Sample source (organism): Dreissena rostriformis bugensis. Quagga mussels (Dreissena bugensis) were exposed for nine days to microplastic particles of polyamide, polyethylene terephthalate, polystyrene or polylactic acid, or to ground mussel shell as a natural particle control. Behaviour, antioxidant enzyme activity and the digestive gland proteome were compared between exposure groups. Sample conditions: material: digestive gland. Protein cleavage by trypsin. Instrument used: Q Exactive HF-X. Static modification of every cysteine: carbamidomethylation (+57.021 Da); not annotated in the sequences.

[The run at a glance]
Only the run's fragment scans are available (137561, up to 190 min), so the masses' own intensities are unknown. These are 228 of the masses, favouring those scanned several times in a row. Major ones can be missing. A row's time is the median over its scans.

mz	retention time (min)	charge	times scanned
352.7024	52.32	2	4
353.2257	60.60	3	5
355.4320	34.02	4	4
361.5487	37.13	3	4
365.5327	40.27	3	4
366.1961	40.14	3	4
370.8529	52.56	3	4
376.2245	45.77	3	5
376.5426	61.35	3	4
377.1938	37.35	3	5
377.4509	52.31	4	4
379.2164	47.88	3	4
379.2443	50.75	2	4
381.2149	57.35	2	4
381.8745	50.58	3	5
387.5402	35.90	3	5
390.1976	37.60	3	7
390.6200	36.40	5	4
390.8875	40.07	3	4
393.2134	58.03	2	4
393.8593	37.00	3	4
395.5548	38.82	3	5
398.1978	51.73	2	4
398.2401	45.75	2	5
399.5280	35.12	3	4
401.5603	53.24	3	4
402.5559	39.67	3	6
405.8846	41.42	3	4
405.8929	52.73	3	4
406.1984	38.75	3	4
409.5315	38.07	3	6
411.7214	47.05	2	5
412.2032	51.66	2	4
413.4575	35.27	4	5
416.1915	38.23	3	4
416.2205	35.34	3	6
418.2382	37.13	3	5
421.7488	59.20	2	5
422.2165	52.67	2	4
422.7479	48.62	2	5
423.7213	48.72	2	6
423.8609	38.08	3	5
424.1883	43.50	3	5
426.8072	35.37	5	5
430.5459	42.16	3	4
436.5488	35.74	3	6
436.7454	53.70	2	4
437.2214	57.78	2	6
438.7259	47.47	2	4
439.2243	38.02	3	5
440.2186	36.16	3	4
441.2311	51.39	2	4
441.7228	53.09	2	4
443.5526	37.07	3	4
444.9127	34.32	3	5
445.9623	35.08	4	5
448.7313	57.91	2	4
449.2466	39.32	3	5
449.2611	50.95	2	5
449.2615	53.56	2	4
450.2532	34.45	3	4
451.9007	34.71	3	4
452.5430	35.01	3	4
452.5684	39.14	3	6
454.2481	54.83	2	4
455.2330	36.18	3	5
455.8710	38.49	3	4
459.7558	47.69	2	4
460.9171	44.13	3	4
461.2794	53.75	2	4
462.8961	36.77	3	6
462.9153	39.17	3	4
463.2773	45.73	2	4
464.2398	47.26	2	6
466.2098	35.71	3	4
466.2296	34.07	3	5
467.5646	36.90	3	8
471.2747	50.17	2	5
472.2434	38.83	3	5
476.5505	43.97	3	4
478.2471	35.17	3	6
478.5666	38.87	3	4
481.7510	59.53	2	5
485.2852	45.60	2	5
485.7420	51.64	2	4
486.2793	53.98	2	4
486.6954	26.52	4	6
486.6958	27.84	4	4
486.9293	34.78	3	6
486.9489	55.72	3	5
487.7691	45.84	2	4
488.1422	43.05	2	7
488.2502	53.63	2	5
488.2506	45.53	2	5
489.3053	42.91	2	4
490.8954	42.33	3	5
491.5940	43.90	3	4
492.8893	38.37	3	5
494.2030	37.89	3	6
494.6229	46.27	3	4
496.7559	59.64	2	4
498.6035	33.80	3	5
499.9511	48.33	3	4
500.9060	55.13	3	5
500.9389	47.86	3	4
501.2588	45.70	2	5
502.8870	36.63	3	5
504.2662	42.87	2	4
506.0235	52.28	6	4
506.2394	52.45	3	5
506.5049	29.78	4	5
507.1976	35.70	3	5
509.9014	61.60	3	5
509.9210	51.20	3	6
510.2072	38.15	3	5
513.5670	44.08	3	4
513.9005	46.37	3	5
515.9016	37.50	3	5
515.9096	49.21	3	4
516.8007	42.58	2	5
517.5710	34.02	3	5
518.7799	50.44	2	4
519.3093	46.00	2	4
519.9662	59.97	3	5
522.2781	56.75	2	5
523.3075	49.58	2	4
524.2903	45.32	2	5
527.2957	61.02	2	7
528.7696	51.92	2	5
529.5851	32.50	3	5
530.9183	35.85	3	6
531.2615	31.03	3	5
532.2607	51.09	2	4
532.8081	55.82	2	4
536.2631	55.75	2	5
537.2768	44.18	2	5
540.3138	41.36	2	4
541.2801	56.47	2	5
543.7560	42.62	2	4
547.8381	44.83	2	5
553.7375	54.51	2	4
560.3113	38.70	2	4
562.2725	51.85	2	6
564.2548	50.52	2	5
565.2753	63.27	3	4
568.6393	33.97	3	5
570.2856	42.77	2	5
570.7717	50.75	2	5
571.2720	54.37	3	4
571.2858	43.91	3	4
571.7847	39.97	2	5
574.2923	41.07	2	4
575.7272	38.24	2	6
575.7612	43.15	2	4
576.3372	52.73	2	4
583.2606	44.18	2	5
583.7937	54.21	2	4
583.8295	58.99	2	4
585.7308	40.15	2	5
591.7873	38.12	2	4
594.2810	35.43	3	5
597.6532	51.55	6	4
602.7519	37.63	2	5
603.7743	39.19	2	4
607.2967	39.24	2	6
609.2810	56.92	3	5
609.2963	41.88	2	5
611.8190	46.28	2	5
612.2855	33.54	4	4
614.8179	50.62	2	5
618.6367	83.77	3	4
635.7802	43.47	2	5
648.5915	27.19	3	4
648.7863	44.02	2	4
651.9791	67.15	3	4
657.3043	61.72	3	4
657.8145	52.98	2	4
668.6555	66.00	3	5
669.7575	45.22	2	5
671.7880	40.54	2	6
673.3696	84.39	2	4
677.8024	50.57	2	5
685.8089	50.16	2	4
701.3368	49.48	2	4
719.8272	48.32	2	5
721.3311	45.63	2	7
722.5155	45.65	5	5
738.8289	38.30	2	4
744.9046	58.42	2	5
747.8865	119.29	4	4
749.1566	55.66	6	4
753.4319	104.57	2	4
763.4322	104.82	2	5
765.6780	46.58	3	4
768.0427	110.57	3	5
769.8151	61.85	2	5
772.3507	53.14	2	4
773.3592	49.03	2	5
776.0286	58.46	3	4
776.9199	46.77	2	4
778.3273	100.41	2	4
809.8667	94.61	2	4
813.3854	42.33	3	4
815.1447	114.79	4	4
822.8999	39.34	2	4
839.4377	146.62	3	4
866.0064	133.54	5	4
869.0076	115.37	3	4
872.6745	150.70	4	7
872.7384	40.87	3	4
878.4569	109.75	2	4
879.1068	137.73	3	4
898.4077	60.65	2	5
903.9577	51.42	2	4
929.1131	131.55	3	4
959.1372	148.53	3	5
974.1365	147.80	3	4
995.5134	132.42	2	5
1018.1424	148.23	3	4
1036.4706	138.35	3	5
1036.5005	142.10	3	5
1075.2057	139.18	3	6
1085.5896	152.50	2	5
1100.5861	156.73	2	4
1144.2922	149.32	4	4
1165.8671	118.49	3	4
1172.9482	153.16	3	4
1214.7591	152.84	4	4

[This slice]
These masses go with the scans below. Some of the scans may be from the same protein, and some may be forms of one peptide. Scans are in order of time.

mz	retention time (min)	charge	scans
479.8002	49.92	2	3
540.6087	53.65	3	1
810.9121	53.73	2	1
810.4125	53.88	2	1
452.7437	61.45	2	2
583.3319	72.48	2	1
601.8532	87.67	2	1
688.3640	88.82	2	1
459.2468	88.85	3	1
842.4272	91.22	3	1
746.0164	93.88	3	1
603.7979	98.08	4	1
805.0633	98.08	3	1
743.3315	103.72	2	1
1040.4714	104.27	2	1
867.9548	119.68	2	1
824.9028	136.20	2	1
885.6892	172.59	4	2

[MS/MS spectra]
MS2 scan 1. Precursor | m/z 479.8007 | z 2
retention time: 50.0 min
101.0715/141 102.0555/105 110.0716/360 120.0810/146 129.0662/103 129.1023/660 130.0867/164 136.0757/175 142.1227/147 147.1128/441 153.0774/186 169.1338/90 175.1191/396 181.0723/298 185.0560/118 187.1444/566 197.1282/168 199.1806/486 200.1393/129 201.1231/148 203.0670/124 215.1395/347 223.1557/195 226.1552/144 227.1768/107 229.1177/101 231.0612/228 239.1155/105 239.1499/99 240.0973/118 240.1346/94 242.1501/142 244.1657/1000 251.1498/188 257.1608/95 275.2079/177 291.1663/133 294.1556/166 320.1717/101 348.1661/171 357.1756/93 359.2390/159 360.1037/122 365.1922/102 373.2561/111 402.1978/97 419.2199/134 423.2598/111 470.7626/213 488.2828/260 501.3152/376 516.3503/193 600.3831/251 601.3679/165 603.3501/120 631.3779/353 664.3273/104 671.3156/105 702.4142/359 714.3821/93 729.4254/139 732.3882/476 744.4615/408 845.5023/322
Top candidate: LTIDIQKK [95%]
From: Serine hydroxymethyltransferase (DPMN_127942, A0A9D4JZN4, Dreissena polymorpha)
Fragment assignments: 101.0715 immonium Q; 129.1023 y1-H2O; 130.0867 y1-NH3; 147.1128 y1; 187.1444 a2; 197.1282 b2-H2O; 215.1395 b2; 275.2079 y2; 357.1756 internal DIQ; 423.2598 y7++; 516.3503 y4; 631.3779 y5; 744.4615 y6; 845.5023 y7

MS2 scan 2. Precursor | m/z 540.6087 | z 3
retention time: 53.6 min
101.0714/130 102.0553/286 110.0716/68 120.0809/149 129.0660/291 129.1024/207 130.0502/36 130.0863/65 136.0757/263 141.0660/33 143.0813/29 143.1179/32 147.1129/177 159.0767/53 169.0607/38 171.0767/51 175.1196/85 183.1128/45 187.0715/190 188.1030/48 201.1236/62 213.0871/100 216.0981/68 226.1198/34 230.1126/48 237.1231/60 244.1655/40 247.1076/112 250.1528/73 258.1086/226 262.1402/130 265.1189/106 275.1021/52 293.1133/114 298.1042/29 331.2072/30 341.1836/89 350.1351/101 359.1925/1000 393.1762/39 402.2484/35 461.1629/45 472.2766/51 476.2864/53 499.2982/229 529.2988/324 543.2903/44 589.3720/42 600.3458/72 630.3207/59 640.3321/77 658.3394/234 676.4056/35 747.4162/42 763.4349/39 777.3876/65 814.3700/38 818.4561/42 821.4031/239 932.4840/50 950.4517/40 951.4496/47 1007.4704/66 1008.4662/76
Top candidate: NTTAGDKNAFTPGGLR [90%]
From: Serine hydroxymethyltransferase (DPMN_127942, A0A9D4JZN4, Dreissena polymorpha)
Fragment assignments: 120.0809 immonium F; 175.1196 y1; 188.1030 a2; 216.0981 b2; 250.1528 y5++; 393.1762 b8-NH3++; 402.2484 y4; 499.2982 y5; 600.3458 y6; 747.4162 y7; 818.4561 y8; 932.4840 y9

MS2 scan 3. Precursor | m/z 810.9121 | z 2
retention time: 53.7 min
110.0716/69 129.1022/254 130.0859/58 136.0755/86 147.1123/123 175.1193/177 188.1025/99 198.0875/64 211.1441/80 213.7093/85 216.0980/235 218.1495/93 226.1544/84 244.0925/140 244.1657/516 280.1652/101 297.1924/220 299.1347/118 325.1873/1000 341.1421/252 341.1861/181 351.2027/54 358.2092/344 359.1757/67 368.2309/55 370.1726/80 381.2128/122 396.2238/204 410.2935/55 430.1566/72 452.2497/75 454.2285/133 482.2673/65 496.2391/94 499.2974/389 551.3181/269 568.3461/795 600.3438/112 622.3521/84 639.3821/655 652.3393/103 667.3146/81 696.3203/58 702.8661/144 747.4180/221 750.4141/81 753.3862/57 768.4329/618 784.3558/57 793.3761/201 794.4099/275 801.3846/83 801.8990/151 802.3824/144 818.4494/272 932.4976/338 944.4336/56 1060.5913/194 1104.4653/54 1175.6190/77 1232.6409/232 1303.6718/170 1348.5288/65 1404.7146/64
Top candidate: NTTAGDKNAFTPGGLR selected as M+1 [99%]
From: Serine hydroxymethyltransferase (DPMN_127942, A0A9D4JZN4, Dreissena polymorpha)
Fragment assignments: 175.1193 y1; 188.1025 a2; 198.0875 b2-H2O; 216.0980 b2; 244.0925 internal AGD; 299.1347 b3-H2O; 325.1873 internal PGGL; 370.1726 b4-H2O; 482.2673 y5-NH3; 499.2974 y5; 600.3438 y6; 652.3393 y13++; 702.8661 y14++; 747.4180 y7; 753.3862 y15++; 784.3558 b8-H2O; 801.8990 precursor-NH3++; 802.3824 b8; 818.4494 y8; 932.4976 y9; 1060.5913 y10; 1175.6190 y11; 1232.6409 y12; 1303.6718 y13; 1404.7146 y14

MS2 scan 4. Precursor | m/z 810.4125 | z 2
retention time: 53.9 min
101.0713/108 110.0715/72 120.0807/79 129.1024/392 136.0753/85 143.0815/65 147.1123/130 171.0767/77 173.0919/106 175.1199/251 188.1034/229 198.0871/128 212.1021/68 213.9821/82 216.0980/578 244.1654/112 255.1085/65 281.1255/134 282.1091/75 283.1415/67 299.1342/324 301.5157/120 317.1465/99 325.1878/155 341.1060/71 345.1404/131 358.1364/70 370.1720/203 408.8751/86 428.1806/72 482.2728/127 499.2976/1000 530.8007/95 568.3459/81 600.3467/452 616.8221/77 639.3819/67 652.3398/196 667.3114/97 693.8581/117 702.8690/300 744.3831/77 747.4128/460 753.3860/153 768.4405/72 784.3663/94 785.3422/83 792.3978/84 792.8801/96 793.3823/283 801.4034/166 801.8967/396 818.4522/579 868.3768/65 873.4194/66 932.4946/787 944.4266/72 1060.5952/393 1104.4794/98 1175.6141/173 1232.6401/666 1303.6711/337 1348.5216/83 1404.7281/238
The same neutral mass as scan 2, in a different charge state and at about the same time. Shared peaks include scan 2's b2, y1, y5, y6, y7, y8 and y9.
Top candidate: NTTAGDKNAFTPGGLR [99%]
From: Serine hydroxymethyltransferase (DPMN_127942, A0A9D4JZN4, Dreissena polymorpha)
Fragment assignments: 120.0807 immonium F; 173.0919 internal TA; 175.1199 y1; 188.1034 a2; 198.0871 b2-H2O; 212.1021 internal PGG; 216.0980 b2; 299.1342 b3-H2O; 317.1465 b3; 325.1878 internal PGGL; 345.1404 internal TAGD; 370.1720 b4-H2O; 428.1806 b5-NH3; 482.2728 y5-NH3; 499.2976 y5; 530.8007 y10++; 600.3467 y6; 616.8221 y12++; 652.3398 y13++; 693.8581 y14-H2O++; 702.8690 y14++; 744.3831 y15-H2O++; 747.4128 y7; 753.3860 y15++; 784.3663 b8-H2O; 785.3422 b8-NH3; 801.4034 precursor-H2O++; 801.8967 precursor-NH3++; 818.4522 y8; 873.4194 b9; 932.4946 y9; 1060.5952 y10; 1104.4794 b11-NH3; 1175.6141 y11; 1232.6401 y12; 1303.6711 y13; 1404.7281 y14

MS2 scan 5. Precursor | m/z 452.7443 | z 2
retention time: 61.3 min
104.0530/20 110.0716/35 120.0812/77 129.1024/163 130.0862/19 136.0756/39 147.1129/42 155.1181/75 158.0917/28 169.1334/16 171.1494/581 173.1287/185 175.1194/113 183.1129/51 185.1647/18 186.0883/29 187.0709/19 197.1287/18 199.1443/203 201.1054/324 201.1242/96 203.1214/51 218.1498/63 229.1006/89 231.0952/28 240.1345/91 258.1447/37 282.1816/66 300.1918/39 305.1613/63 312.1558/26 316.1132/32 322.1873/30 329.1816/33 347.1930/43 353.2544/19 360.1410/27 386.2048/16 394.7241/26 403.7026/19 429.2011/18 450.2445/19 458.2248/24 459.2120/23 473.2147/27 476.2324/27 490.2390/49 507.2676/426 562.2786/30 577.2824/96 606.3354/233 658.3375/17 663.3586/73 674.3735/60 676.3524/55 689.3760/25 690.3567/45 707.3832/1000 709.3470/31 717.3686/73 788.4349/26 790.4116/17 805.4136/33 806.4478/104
Top candidate: VMGEELVK [60%]
From: Serine hydroxymethyltransferase (DPMN_127942, A0A9D4JZN4, Dreissena polymorpha), if the peptide is right
Fragment assignments: 104.0530 immonium M; 129.1024 y1-H2O; 130.0862 y1-NH3; 147.1129 y1; 203.1214 a2; 329.1816 y6-NH3++; 674.3735 y6; 805.4136 y7

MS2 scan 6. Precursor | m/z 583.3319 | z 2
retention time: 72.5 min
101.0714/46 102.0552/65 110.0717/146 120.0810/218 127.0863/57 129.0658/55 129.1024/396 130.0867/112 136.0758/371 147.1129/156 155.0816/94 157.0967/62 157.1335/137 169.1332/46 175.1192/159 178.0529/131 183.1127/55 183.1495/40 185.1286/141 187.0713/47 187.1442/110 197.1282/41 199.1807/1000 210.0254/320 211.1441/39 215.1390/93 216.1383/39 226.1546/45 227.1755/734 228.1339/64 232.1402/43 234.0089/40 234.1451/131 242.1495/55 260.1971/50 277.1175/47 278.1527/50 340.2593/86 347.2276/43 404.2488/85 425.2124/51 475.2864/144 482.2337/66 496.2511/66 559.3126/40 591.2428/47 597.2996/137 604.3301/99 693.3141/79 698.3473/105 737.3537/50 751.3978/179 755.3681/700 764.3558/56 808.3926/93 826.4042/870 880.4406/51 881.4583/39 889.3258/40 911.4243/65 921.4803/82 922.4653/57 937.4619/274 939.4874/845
Top candidate: LIIAGTTAYSR [99%]
From: Serine hydroxymethyltransferase (DPMN_127942, A0A9D4JZN4, Dreissena polymorpha)
Fragment assignments: 101.0714 internal AG-CO; 129.0658 internal AG; 136.0758 immonium Y; 157.1335 internal IA-CO; 175.1192 y1; 185.1286 internal IA; 199.1807 a2; 227.1755 b2; 242.1495 internal IAG; 340.2593 b3; 425.2124 y3; 496.2511 y4; 597.2996 y5; 698.3473 y6; 737.3537 y7-H2O; 755.3681 y7; 808.3926 y8-H2O; 826.4042 y8; 921.4803 y9-H2O; 922.4653 y9-NH3; 939.4874 y9

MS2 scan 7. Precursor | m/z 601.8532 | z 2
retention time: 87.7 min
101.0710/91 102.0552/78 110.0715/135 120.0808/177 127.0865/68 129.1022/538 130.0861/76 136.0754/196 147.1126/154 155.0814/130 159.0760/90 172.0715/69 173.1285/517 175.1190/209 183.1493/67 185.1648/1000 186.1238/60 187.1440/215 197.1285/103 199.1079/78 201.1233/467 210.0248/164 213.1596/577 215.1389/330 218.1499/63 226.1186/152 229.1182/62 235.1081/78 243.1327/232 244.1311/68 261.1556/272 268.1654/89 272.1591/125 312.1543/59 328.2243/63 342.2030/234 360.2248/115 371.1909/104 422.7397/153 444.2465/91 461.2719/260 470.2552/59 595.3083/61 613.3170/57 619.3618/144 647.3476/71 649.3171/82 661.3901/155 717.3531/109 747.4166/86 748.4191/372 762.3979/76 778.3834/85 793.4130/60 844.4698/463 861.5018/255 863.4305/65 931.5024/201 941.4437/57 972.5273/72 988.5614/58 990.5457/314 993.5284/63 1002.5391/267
Top candidate: VLELSSITVNK [99%]
From: Serine hydroxymethyltransferase (DPMN_127942, A0A9D4JZN4, Dreissena polymorpha)
Fragment assignments: 102.0552 immonium E; 129.1022 y1-H2O; 130.0861 y1-NH3; 147.1126 y1; 173.1285 internal LS-CO; 185.1648 a2; 187.1440 internal IT-CO; 197.1285 internal IT-H2O; 201.1233 internal LS; 213.1596 b2; 215.1389 internal IT; 243.1327 internal LE; 244.1311 y2-NH3; 261.1556 y2; 342.2030 b3; 360.2248 y3; 422.7397 y8-NH3++; 444.2465 y4-NH3; 461.2719 y4; 661.3901 y6; 748.4191 y7; 844.4698 y8-NH3; 861.5018 y8; 972.5273 y9-H2O; 990.5457 y9

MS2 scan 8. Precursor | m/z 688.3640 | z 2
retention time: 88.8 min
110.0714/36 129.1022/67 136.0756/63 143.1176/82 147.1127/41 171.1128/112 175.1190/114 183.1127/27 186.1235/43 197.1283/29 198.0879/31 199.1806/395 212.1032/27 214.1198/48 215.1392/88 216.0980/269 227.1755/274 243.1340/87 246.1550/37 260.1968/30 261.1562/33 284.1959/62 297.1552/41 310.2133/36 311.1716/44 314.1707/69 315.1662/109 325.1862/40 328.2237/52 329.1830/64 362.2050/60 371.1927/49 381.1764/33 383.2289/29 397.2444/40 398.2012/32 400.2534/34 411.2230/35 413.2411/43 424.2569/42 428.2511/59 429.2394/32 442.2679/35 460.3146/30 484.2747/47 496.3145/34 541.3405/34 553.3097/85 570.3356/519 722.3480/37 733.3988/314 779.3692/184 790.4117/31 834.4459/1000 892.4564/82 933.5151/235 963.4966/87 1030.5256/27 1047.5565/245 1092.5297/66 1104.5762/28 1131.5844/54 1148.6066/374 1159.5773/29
Top candidate: AVIEALGSCLTNK [90%]
From: Serine hydroxymethyltransferase (DPMN_127942, A0A9D4JZN4, Dreissena polymorpha)
Fragment assignments: 129.1022 y1-H2O; 143.1176 a2; 147.1127 y1; 171.1128 b2; 261.1562 y2; 284.1959 b3; 362.2050 y3; 413.2411 b4; 484.2747 b5; 722.3480 y6; 779.3692 y7; 892.4564 y8; 963.4966 y9; 1092.5297 y10

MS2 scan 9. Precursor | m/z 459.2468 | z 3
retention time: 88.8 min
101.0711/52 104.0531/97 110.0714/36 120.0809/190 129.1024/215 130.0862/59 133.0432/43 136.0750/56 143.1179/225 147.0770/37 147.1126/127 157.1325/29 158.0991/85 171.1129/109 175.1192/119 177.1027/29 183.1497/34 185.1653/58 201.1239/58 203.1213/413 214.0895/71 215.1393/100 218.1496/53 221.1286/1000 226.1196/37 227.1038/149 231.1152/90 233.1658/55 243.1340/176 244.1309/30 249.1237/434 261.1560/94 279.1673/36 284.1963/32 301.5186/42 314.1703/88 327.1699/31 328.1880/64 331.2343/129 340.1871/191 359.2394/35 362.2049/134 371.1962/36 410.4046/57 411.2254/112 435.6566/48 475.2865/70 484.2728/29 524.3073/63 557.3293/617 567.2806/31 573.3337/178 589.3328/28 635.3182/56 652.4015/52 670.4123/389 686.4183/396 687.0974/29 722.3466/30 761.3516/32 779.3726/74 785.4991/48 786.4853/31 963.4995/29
Same neutral mass as scan 8, at another charge and at about the same time. The peaks in common include that scan's b3, b5, y1, y2, y3, y6, y7 and y9.
Top candidate: AVIEALGSCLTNK [90%]
From: Serine hydroxymethyltransferase (DPMN_127942, A0A9D4JZN4, Dreissena polymorpha)
Fragment assignments: 129.1024 y1-H2O; 130.0862 y1-NH3; 133.0432 immonium C(cam); 143.1179 a2; 147.1126 y1; 171.1129 b2; 244.1309 y2-NH3; 261.1560 y2; 284.1963 b3; 362.2049 y3; 475.2865 y4; 484.2728 b5; 635.3182 y5; 722.3466 y6; 761.3516 y7-H2O; 779.3726 y7; 963.4995 y9

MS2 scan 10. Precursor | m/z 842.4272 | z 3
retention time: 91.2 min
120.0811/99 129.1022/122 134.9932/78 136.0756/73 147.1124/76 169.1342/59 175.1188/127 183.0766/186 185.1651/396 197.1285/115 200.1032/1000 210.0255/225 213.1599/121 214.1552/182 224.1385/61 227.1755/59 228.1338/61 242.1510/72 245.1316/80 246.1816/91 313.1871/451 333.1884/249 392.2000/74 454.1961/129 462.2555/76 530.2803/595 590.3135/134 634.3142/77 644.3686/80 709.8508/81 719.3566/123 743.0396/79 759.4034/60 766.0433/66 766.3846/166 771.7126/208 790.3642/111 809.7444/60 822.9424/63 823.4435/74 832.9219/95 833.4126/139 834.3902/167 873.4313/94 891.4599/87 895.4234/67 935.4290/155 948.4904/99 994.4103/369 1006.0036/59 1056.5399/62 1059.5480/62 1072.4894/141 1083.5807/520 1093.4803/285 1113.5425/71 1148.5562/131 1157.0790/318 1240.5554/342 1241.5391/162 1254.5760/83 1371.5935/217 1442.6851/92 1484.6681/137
Top candidate: VISGGTDNHLILMDLRPSGTDGTR [99%]
From: Serine hydroxymethyltransferase (DPMN_127942, A0A9D4JZN4, Dreissena polymorpha)
Fragment assignments: 175.1188 y1; 185.1651 a2; 213.1599 b2; 333.1884 y3; 530.2803 y10++; 709.8508 y13++; 766.3846 y14++; 771.7126 y22+++; 790.3642 y8; 822.9424 y15++; 823.4435 y15++ iso1; 891.4599 y16++; 948.4904 y17++; 1006.0036 y18++; 1056.5399 y19++; 1059.5480 y10; 1113.5425 y21++; 1148.5562 y22-NH3++; 1157.0790 y22++

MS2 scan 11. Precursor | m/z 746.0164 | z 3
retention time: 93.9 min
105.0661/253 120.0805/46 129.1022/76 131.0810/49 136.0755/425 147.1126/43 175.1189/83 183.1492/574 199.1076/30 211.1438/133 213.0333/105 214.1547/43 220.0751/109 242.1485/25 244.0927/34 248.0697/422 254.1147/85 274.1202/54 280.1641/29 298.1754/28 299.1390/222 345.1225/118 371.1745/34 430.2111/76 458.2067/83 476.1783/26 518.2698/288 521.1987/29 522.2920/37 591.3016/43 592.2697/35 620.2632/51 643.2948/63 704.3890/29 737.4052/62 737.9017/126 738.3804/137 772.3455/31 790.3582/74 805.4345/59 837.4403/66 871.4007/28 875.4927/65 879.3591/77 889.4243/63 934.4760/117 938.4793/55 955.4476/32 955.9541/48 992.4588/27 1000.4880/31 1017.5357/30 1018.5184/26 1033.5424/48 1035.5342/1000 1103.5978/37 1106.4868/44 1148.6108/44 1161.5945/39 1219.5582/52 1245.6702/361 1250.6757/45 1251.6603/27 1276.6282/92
Top candidate: YYGGNEYIDQVETLCQKR [99%]
From: Serine hydroxymethyltransferase (DPMN_127942, A0A9D4JZN4, Dreissena polymorpha)
Fragment assignments: 136.0755 immonium Y; 175.1189 y1; 299.1390 a2; 591.3016 y4; 704.3890 y5; 805.4345 y6; 889.4243 y14-H2O++; 934.4760 y7; 955.4476 y16++; 955.9541 y16++ iso1; 1033.5424 y8; 1161.5945 y9; 1276.6282 y10
Likely co-fragmented peptide: SCPIPTVSEEFVK, 2+, precursor 746.87. Ions: 147.1126 y1; 248.0697 b2; 345.1225 b3; 458.2067 b4; 522.2920 y4; 938.4793 y8; 1035.5342 y9; 1148.6108 y10; 1245.6702 y11

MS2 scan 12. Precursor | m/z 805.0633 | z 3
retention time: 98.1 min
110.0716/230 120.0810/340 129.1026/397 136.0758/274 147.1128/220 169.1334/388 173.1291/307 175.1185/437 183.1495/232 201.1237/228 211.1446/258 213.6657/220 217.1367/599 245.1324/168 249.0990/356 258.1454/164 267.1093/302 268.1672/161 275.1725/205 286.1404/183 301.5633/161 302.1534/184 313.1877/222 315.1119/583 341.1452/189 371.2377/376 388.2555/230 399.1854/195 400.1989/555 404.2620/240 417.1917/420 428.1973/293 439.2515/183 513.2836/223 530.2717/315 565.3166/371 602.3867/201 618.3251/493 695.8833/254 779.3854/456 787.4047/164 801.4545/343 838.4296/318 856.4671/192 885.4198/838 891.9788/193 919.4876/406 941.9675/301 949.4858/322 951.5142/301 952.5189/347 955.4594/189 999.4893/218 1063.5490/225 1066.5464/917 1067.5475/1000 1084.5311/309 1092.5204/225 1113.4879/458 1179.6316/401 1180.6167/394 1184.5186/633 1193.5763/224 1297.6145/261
Top candidate: IMGLDLPDGGHLTHGFMTDTKR selected as M+1 [99%]
From: Serine hydroxymethyltransferase (DPMN_127942, A0A9D4JZN4, Dreissena polymorpha)
Fragment assignments: 110.0716 immonium H; 120.0810 immonium F; 175.1185 y1; 217.1367 a2; 245.1324 b2; 286.1404 internal GLD; 302.1534 b3; 404.2620 y3; 530.2717 b5; 779.3854 y14++; 885.4198 y16++; 941.9675 y17++; 955.4594 y8; 999.4893 y18++; 1084.5311 y20++; 1092.5204 y9; 1193.5763 y10

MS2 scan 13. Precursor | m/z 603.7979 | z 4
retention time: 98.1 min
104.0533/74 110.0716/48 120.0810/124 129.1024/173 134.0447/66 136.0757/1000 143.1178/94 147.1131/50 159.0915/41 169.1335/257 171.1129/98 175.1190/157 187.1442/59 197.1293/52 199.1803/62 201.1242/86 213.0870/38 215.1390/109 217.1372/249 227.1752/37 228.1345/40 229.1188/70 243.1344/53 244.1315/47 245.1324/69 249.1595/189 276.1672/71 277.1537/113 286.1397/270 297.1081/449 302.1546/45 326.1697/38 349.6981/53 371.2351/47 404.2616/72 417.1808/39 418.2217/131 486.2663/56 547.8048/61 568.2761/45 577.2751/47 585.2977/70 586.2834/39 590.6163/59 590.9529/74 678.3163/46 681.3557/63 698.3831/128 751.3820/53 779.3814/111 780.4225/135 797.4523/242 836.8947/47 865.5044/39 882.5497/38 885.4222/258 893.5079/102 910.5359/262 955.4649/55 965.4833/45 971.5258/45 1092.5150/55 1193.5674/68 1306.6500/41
Top candidate: IMGLDLPDGGHLTHGFMTDTKR [99%]
From: Serine hydroxymethyltransferase (DPMN_127942, A0A9D4JZN4, Dreissena polymorpha)
Fragment assignments: 104.0533 immonium M; 110.0716 immonium H; 120.0810 immonium F; 175.1190 y1; 217.1372 a2; 245.1324 b2; 286.1397 internal GLD; 302.1546 b3; 326.1697 internal DLP; 404.2616 y3; 417.1808 internal MGLD; 577.2751 internal PDGGHL; 590.6163 y16+++; 590.9529 y16+++ iso1; 751.3820 y6; 779.3814 y14++; 836.8947 y15++; 885.4222 y16++; 955.4649 y8; 1092.5150 y9; 1193.5674 y10; 1306.6500 y11

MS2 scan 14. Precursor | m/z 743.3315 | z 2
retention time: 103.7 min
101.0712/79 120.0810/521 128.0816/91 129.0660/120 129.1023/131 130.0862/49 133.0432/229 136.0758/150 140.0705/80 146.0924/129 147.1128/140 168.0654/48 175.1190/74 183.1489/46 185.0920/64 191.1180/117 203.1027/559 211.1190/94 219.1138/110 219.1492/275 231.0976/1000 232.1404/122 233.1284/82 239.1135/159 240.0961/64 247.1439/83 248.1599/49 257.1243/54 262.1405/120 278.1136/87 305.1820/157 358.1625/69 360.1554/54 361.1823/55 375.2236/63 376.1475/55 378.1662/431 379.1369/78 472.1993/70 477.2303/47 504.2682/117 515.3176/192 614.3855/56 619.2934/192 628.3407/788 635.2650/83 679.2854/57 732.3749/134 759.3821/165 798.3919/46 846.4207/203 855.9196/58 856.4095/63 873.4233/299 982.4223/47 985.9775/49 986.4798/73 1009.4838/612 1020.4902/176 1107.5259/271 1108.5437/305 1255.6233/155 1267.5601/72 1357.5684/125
Top candidate: FACSFNMPGLEGR [99%]
From: Serine hydroxymethyltransferase (DPMN_127942, A0A9D4JZN4, Dreissena polymorpha)
Fragment assignments: 120.0810 immonium F; 133.0432 immonium C(cam); 175.1190 y1; 191.1180 a2; 219.1138 b2; 232.1404 y2; 361.1823 y3; 628.3407 y6; 759.3821 y7; 873.4233 y8; 1020.4902 y9; 1107.5259 y10; 1267.5601 y11

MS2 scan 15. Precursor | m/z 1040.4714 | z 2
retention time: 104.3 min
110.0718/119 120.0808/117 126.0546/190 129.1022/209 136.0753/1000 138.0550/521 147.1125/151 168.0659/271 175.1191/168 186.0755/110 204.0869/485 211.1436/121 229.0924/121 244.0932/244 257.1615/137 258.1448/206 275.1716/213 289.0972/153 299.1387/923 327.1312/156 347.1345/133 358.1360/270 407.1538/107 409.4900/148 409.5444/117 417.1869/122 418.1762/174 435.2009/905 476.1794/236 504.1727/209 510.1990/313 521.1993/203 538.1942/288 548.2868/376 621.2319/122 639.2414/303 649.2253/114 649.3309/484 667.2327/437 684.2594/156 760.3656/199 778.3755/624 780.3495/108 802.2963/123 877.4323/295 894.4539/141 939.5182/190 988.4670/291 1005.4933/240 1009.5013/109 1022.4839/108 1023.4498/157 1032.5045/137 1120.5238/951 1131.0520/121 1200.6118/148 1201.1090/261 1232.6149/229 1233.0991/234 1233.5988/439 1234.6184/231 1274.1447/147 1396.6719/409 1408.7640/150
Against scan 11, this peptide measures about 156.10 Da lighter. Moved by the same mass: that scan's y4 to 435.2009 (y3 here), y5 to 548.2868 (y4 here), y6 to 649.3309 (y5 here), y7 to 778.3755 (y6 here), y8 to 877.4323 (y7 here).
Top candidate: YYGGNEYIDQVETLCQK [99%]
From: Serine hydroxymethyltransferase (DPMN_127942, A0A9D4JZN4, Dreissena polymorpha)
Fragment assignments: 129.1022 y1-H2O; 136.0753 immonium Y; 147.1125 y1; 229.0924 internal GGN; 244.0932 internal NE; 257.1615 y2-H2O; 258.1448 y2-NH3; 275.1716 y2; 289.0972 internal CQ; 299.1387 a2; 327.1312 b2; 358.1360 internal GGNE; 407.1538 internal NEY; 417.1869 y3-H2O; 418.1762 y3-NH3; 435.2009 y3; 538.1942 b5-NH3; 548.2868 y4; 649.3309 y5; 667.2327 b6-NH3; 684.2594 b6; 760.3656 y6-H2O; 778.3755 y6; 877.4323 y7; 988.4670 y8-NH3; 1005.4933 y8; 1120.5238 y9; 1233.5988 y10; 1396.6719 y11

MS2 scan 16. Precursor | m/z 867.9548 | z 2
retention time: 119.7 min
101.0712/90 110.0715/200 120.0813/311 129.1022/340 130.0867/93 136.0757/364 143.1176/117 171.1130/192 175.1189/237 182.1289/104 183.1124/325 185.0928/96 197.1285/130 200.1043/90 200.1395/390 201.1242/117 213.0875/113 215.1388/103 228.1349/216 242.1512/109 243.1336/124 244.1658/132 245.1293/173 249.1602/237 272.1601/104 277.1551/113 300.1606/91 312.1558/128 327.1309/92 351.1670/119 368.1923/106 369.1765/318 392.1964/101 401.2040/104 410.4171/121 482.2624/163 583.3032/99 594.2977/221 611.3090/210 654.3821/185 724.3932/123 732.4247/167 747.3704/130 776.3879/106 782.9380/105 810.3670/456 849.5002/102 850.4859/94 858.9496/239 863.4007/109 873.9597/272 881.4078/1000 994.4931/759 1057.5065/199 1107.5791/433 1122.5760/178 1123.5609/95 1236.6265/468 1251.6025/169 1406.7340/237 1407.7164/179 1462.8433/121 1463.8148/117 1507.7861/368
Top candidate: QVTGLELIASENFASR [99%]
From: Serine hydroxymethyltransferase (DPMN_127942, A0A9D4JZN4, Dreissena polymorpha)
Fragment assignments: 101.0712 a1; 120.0813 immonium F; 143.1176 internal GL-CO; 171.1130 internal GL; 175.1189 y1; 183.1124 internal VT-H2O; 200.1395 a2; 201.1242 internal VT; 215.1388 internal LE-CO; 228.1349 b2; 243.1336 internal LE; 245.1293 y2-NH3; 272.1601 internal TGL; 312.1558 b3-NH3; 368.1923 b4-H2O; 369.1765 b4-NH3; 401.2040 internal TGLE; 482.2624 b5-NH3; 594.2977 y5; 611.3090 b6-NH3; 724.3932 b7-NH3; 810.3670 y7; 858.9496 precursor-H2O++; 863.4007 y8-H2O; 881.4078 y8; 994.4931 y9; 1107.5791 y10; 1236.6265 y11; 1406.7340 y13; 1507.7861 y14

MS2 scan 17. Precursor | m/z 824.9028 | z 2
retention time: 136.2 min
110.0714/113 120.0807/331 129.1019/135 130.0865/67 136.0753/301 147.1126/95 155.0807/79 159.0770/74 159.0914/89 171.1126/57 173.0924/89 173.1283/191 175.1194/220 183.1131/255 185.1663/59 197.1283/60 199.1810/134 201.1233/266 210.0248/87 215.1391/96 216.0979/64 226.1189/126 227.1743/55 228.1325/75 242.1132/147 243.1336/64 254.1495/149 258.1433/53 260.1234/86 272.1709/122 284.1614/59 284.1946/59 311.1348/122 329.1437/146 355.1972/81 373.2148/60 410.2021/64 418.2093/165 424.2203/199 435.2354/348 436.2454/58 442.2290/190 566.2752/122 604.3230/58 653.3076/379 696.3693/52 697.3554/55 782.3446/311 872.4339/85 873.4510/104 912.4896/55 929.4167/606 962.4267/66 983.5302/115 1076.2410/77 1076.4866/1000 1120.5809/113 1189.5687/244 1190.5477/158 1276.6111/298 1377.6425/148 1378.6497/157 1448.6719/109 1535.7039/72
Top candidate: ISATSIFFESMPYR [99%]
From: Serine hydroxymethyltransferase (DPMN_127942, A0A9D4JZN4, Dreissena polymorpha)
Fragment assignments: 120.0807 immonium F; 136.0753 immonium Y; 155.0807 internal AT-H2O; 159.0770 internal SA; 173.0924 internal AT; 173.1283 a2; 175.1194 y1; 183.1131 b2-H2O; 201.1233 b2; 242.1132 internal SAT-H2O; 254.1495 b3-H2O; 260.1234 internal SAT; 355.1972 b4-H2O; 418.2093 y3-NH3; 435.2354 y3; 442.2290 b5-H2O; 566.2752 y4; 653.3076 y5; 782.3446 y6; 929.4167 y7; 1076.4866 y8; 1189.5687 y9; 1276.6111 y10; 1377.6425 y11; 1378.6497 y11 iso1; 1448.6719 y12; 1535.7039 y13

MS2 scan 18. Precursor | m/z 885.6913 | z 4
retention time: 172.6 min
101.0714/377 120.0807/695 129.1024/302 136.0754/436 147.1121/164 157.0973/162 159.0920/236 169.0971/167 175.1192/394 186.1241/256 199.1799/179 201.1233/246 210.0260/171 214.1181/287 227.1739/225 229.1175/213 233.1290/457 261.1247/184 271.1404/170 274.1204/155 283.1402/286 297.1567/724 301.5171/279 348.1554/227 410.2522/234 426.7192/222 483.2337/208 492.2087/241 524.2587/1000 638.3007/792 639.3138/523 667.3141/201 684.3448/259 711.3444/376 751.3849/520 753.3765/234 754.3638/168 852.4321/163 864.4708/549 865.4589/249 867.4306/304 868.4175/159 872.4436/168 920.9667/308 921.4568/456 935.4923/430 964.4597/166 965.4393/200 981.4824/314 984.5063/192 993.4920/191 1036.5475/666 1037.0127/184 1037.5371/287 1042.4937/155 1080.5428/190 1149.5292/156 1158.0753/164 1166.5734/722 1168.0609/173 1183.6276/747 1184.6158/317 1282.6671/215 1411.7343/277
Top candidate: unassigned

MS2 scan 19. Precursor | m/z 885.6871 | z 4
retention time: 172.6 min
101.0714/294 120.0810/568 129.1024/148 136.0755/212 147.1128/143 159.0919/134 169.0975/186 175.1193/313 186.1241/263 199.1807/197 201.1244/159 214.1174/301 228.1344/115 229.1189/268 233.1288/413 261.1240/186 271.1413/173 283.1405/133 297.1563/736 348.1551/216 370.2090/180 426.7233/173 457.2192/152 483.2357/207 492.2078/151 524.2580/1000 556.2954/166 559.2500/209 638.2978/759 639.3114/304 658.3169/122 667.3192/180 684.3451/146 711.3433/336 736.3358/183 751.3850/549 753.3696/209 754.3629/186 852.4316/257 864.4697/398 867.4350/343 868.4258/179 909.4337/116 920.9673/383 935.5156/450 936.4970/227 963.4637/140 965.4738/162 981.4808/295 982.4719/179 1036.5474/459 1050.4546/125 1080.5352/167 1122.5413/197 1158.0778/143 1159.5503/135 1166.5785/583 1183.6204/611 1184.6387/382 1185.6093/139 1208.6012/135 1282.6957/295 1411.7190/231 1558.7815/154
Top candidate: unknown

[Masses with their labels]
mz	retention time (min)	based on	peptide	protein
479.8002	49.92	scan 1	LTIDIQKK	Serine hydroxymethyltransferase (A0A9D4JZN4)
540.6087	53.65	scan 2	NTTAGDKNAFTPGGLR	Serine hydroxymethyltransferase (A0A9D4JZN4)
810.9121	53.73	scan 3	NTTAGDKNAFTPGGLR selected as M+1	Serine hydroxymethyltransferase (A0A9D4JZN4)
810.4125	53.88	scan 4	NTTAGDKNAFTPGGLR	Serine hydroxymethyltransferase (A0A9D4JZN4)
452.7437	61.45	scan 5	VMGEELVK (uncertain)	Serine hydroxymethyltransferase (A0A9D4JZN4), if the peptide is right
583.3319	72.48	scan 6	LIIAGTTAYSR	Serine hydroxymethyltransferase (A0A9D4JZN4)
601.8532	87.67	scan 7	VLELSSITVNK	Serine hydroxymethyltransferase (A0A9D4JZN4)
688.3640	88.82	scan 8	AVIEALGSCLTNK	Serine hydroxymethyltransferase (A0A9D4JZN4)
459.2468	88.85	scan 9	AVIEALGSCLTNK	Serine hydroxymethyltransferase (A0A9D4JZN4)
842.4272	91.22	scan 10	VISGGTDNHLILMDLRPSGTDGTR	Serine hydroxymethyltransferase (A0A9D4JZN4)
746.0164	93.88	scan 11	YYGGNEYIDQVETLCQKR	Serine hydroxymethyltransferase (A0A9D4JZN4)
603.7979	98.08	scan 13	IMGLDLPDGGHLTHGFMTDTKR	Serine hydroxymethyltransferase (A0A9D4JZN4)
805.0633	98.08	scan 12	IMGLDLPDGGHLTHGFMTDTKR selected as M+1	Serine hydroxymethyltransferase (A0A9D4JZN4)
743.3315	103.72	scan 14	FACSFNMPGLEGR	Serine hydroxymethyltransferase (A0A9D4JZN4)
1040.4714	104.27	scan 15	YYGGNEYIDQVETLCQK	Serine hydroxymethyltransferase (A0A9D4JZN4)
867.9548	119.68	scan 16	QVTGLELIASENFASR	Serine hydroxymethyltransferase (A0A9D4JZN4)
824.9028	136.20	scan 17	ISATSIFFESMPYR	Serine hydroxymethyltransferase (A0A9D4JZN4)
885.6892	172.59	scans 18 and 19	unlabelled	-

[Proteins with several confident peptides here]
- Scans 1, 2, 3, 4, 6, 7, 8, 9, 10, 11, 12, 13, 14, 15, 16 and 17: 12 peptides of Serine hydroxymethyltransferase (DPMN_127942, A0A9D4JZN4, Dreissena polymorpha). These scans cover residues 46-74, 84-101, 140-175, 199-209, 350-373, 377-403, 432-439 and 470-482 of its 482 residues. Scan 5 may belong here too.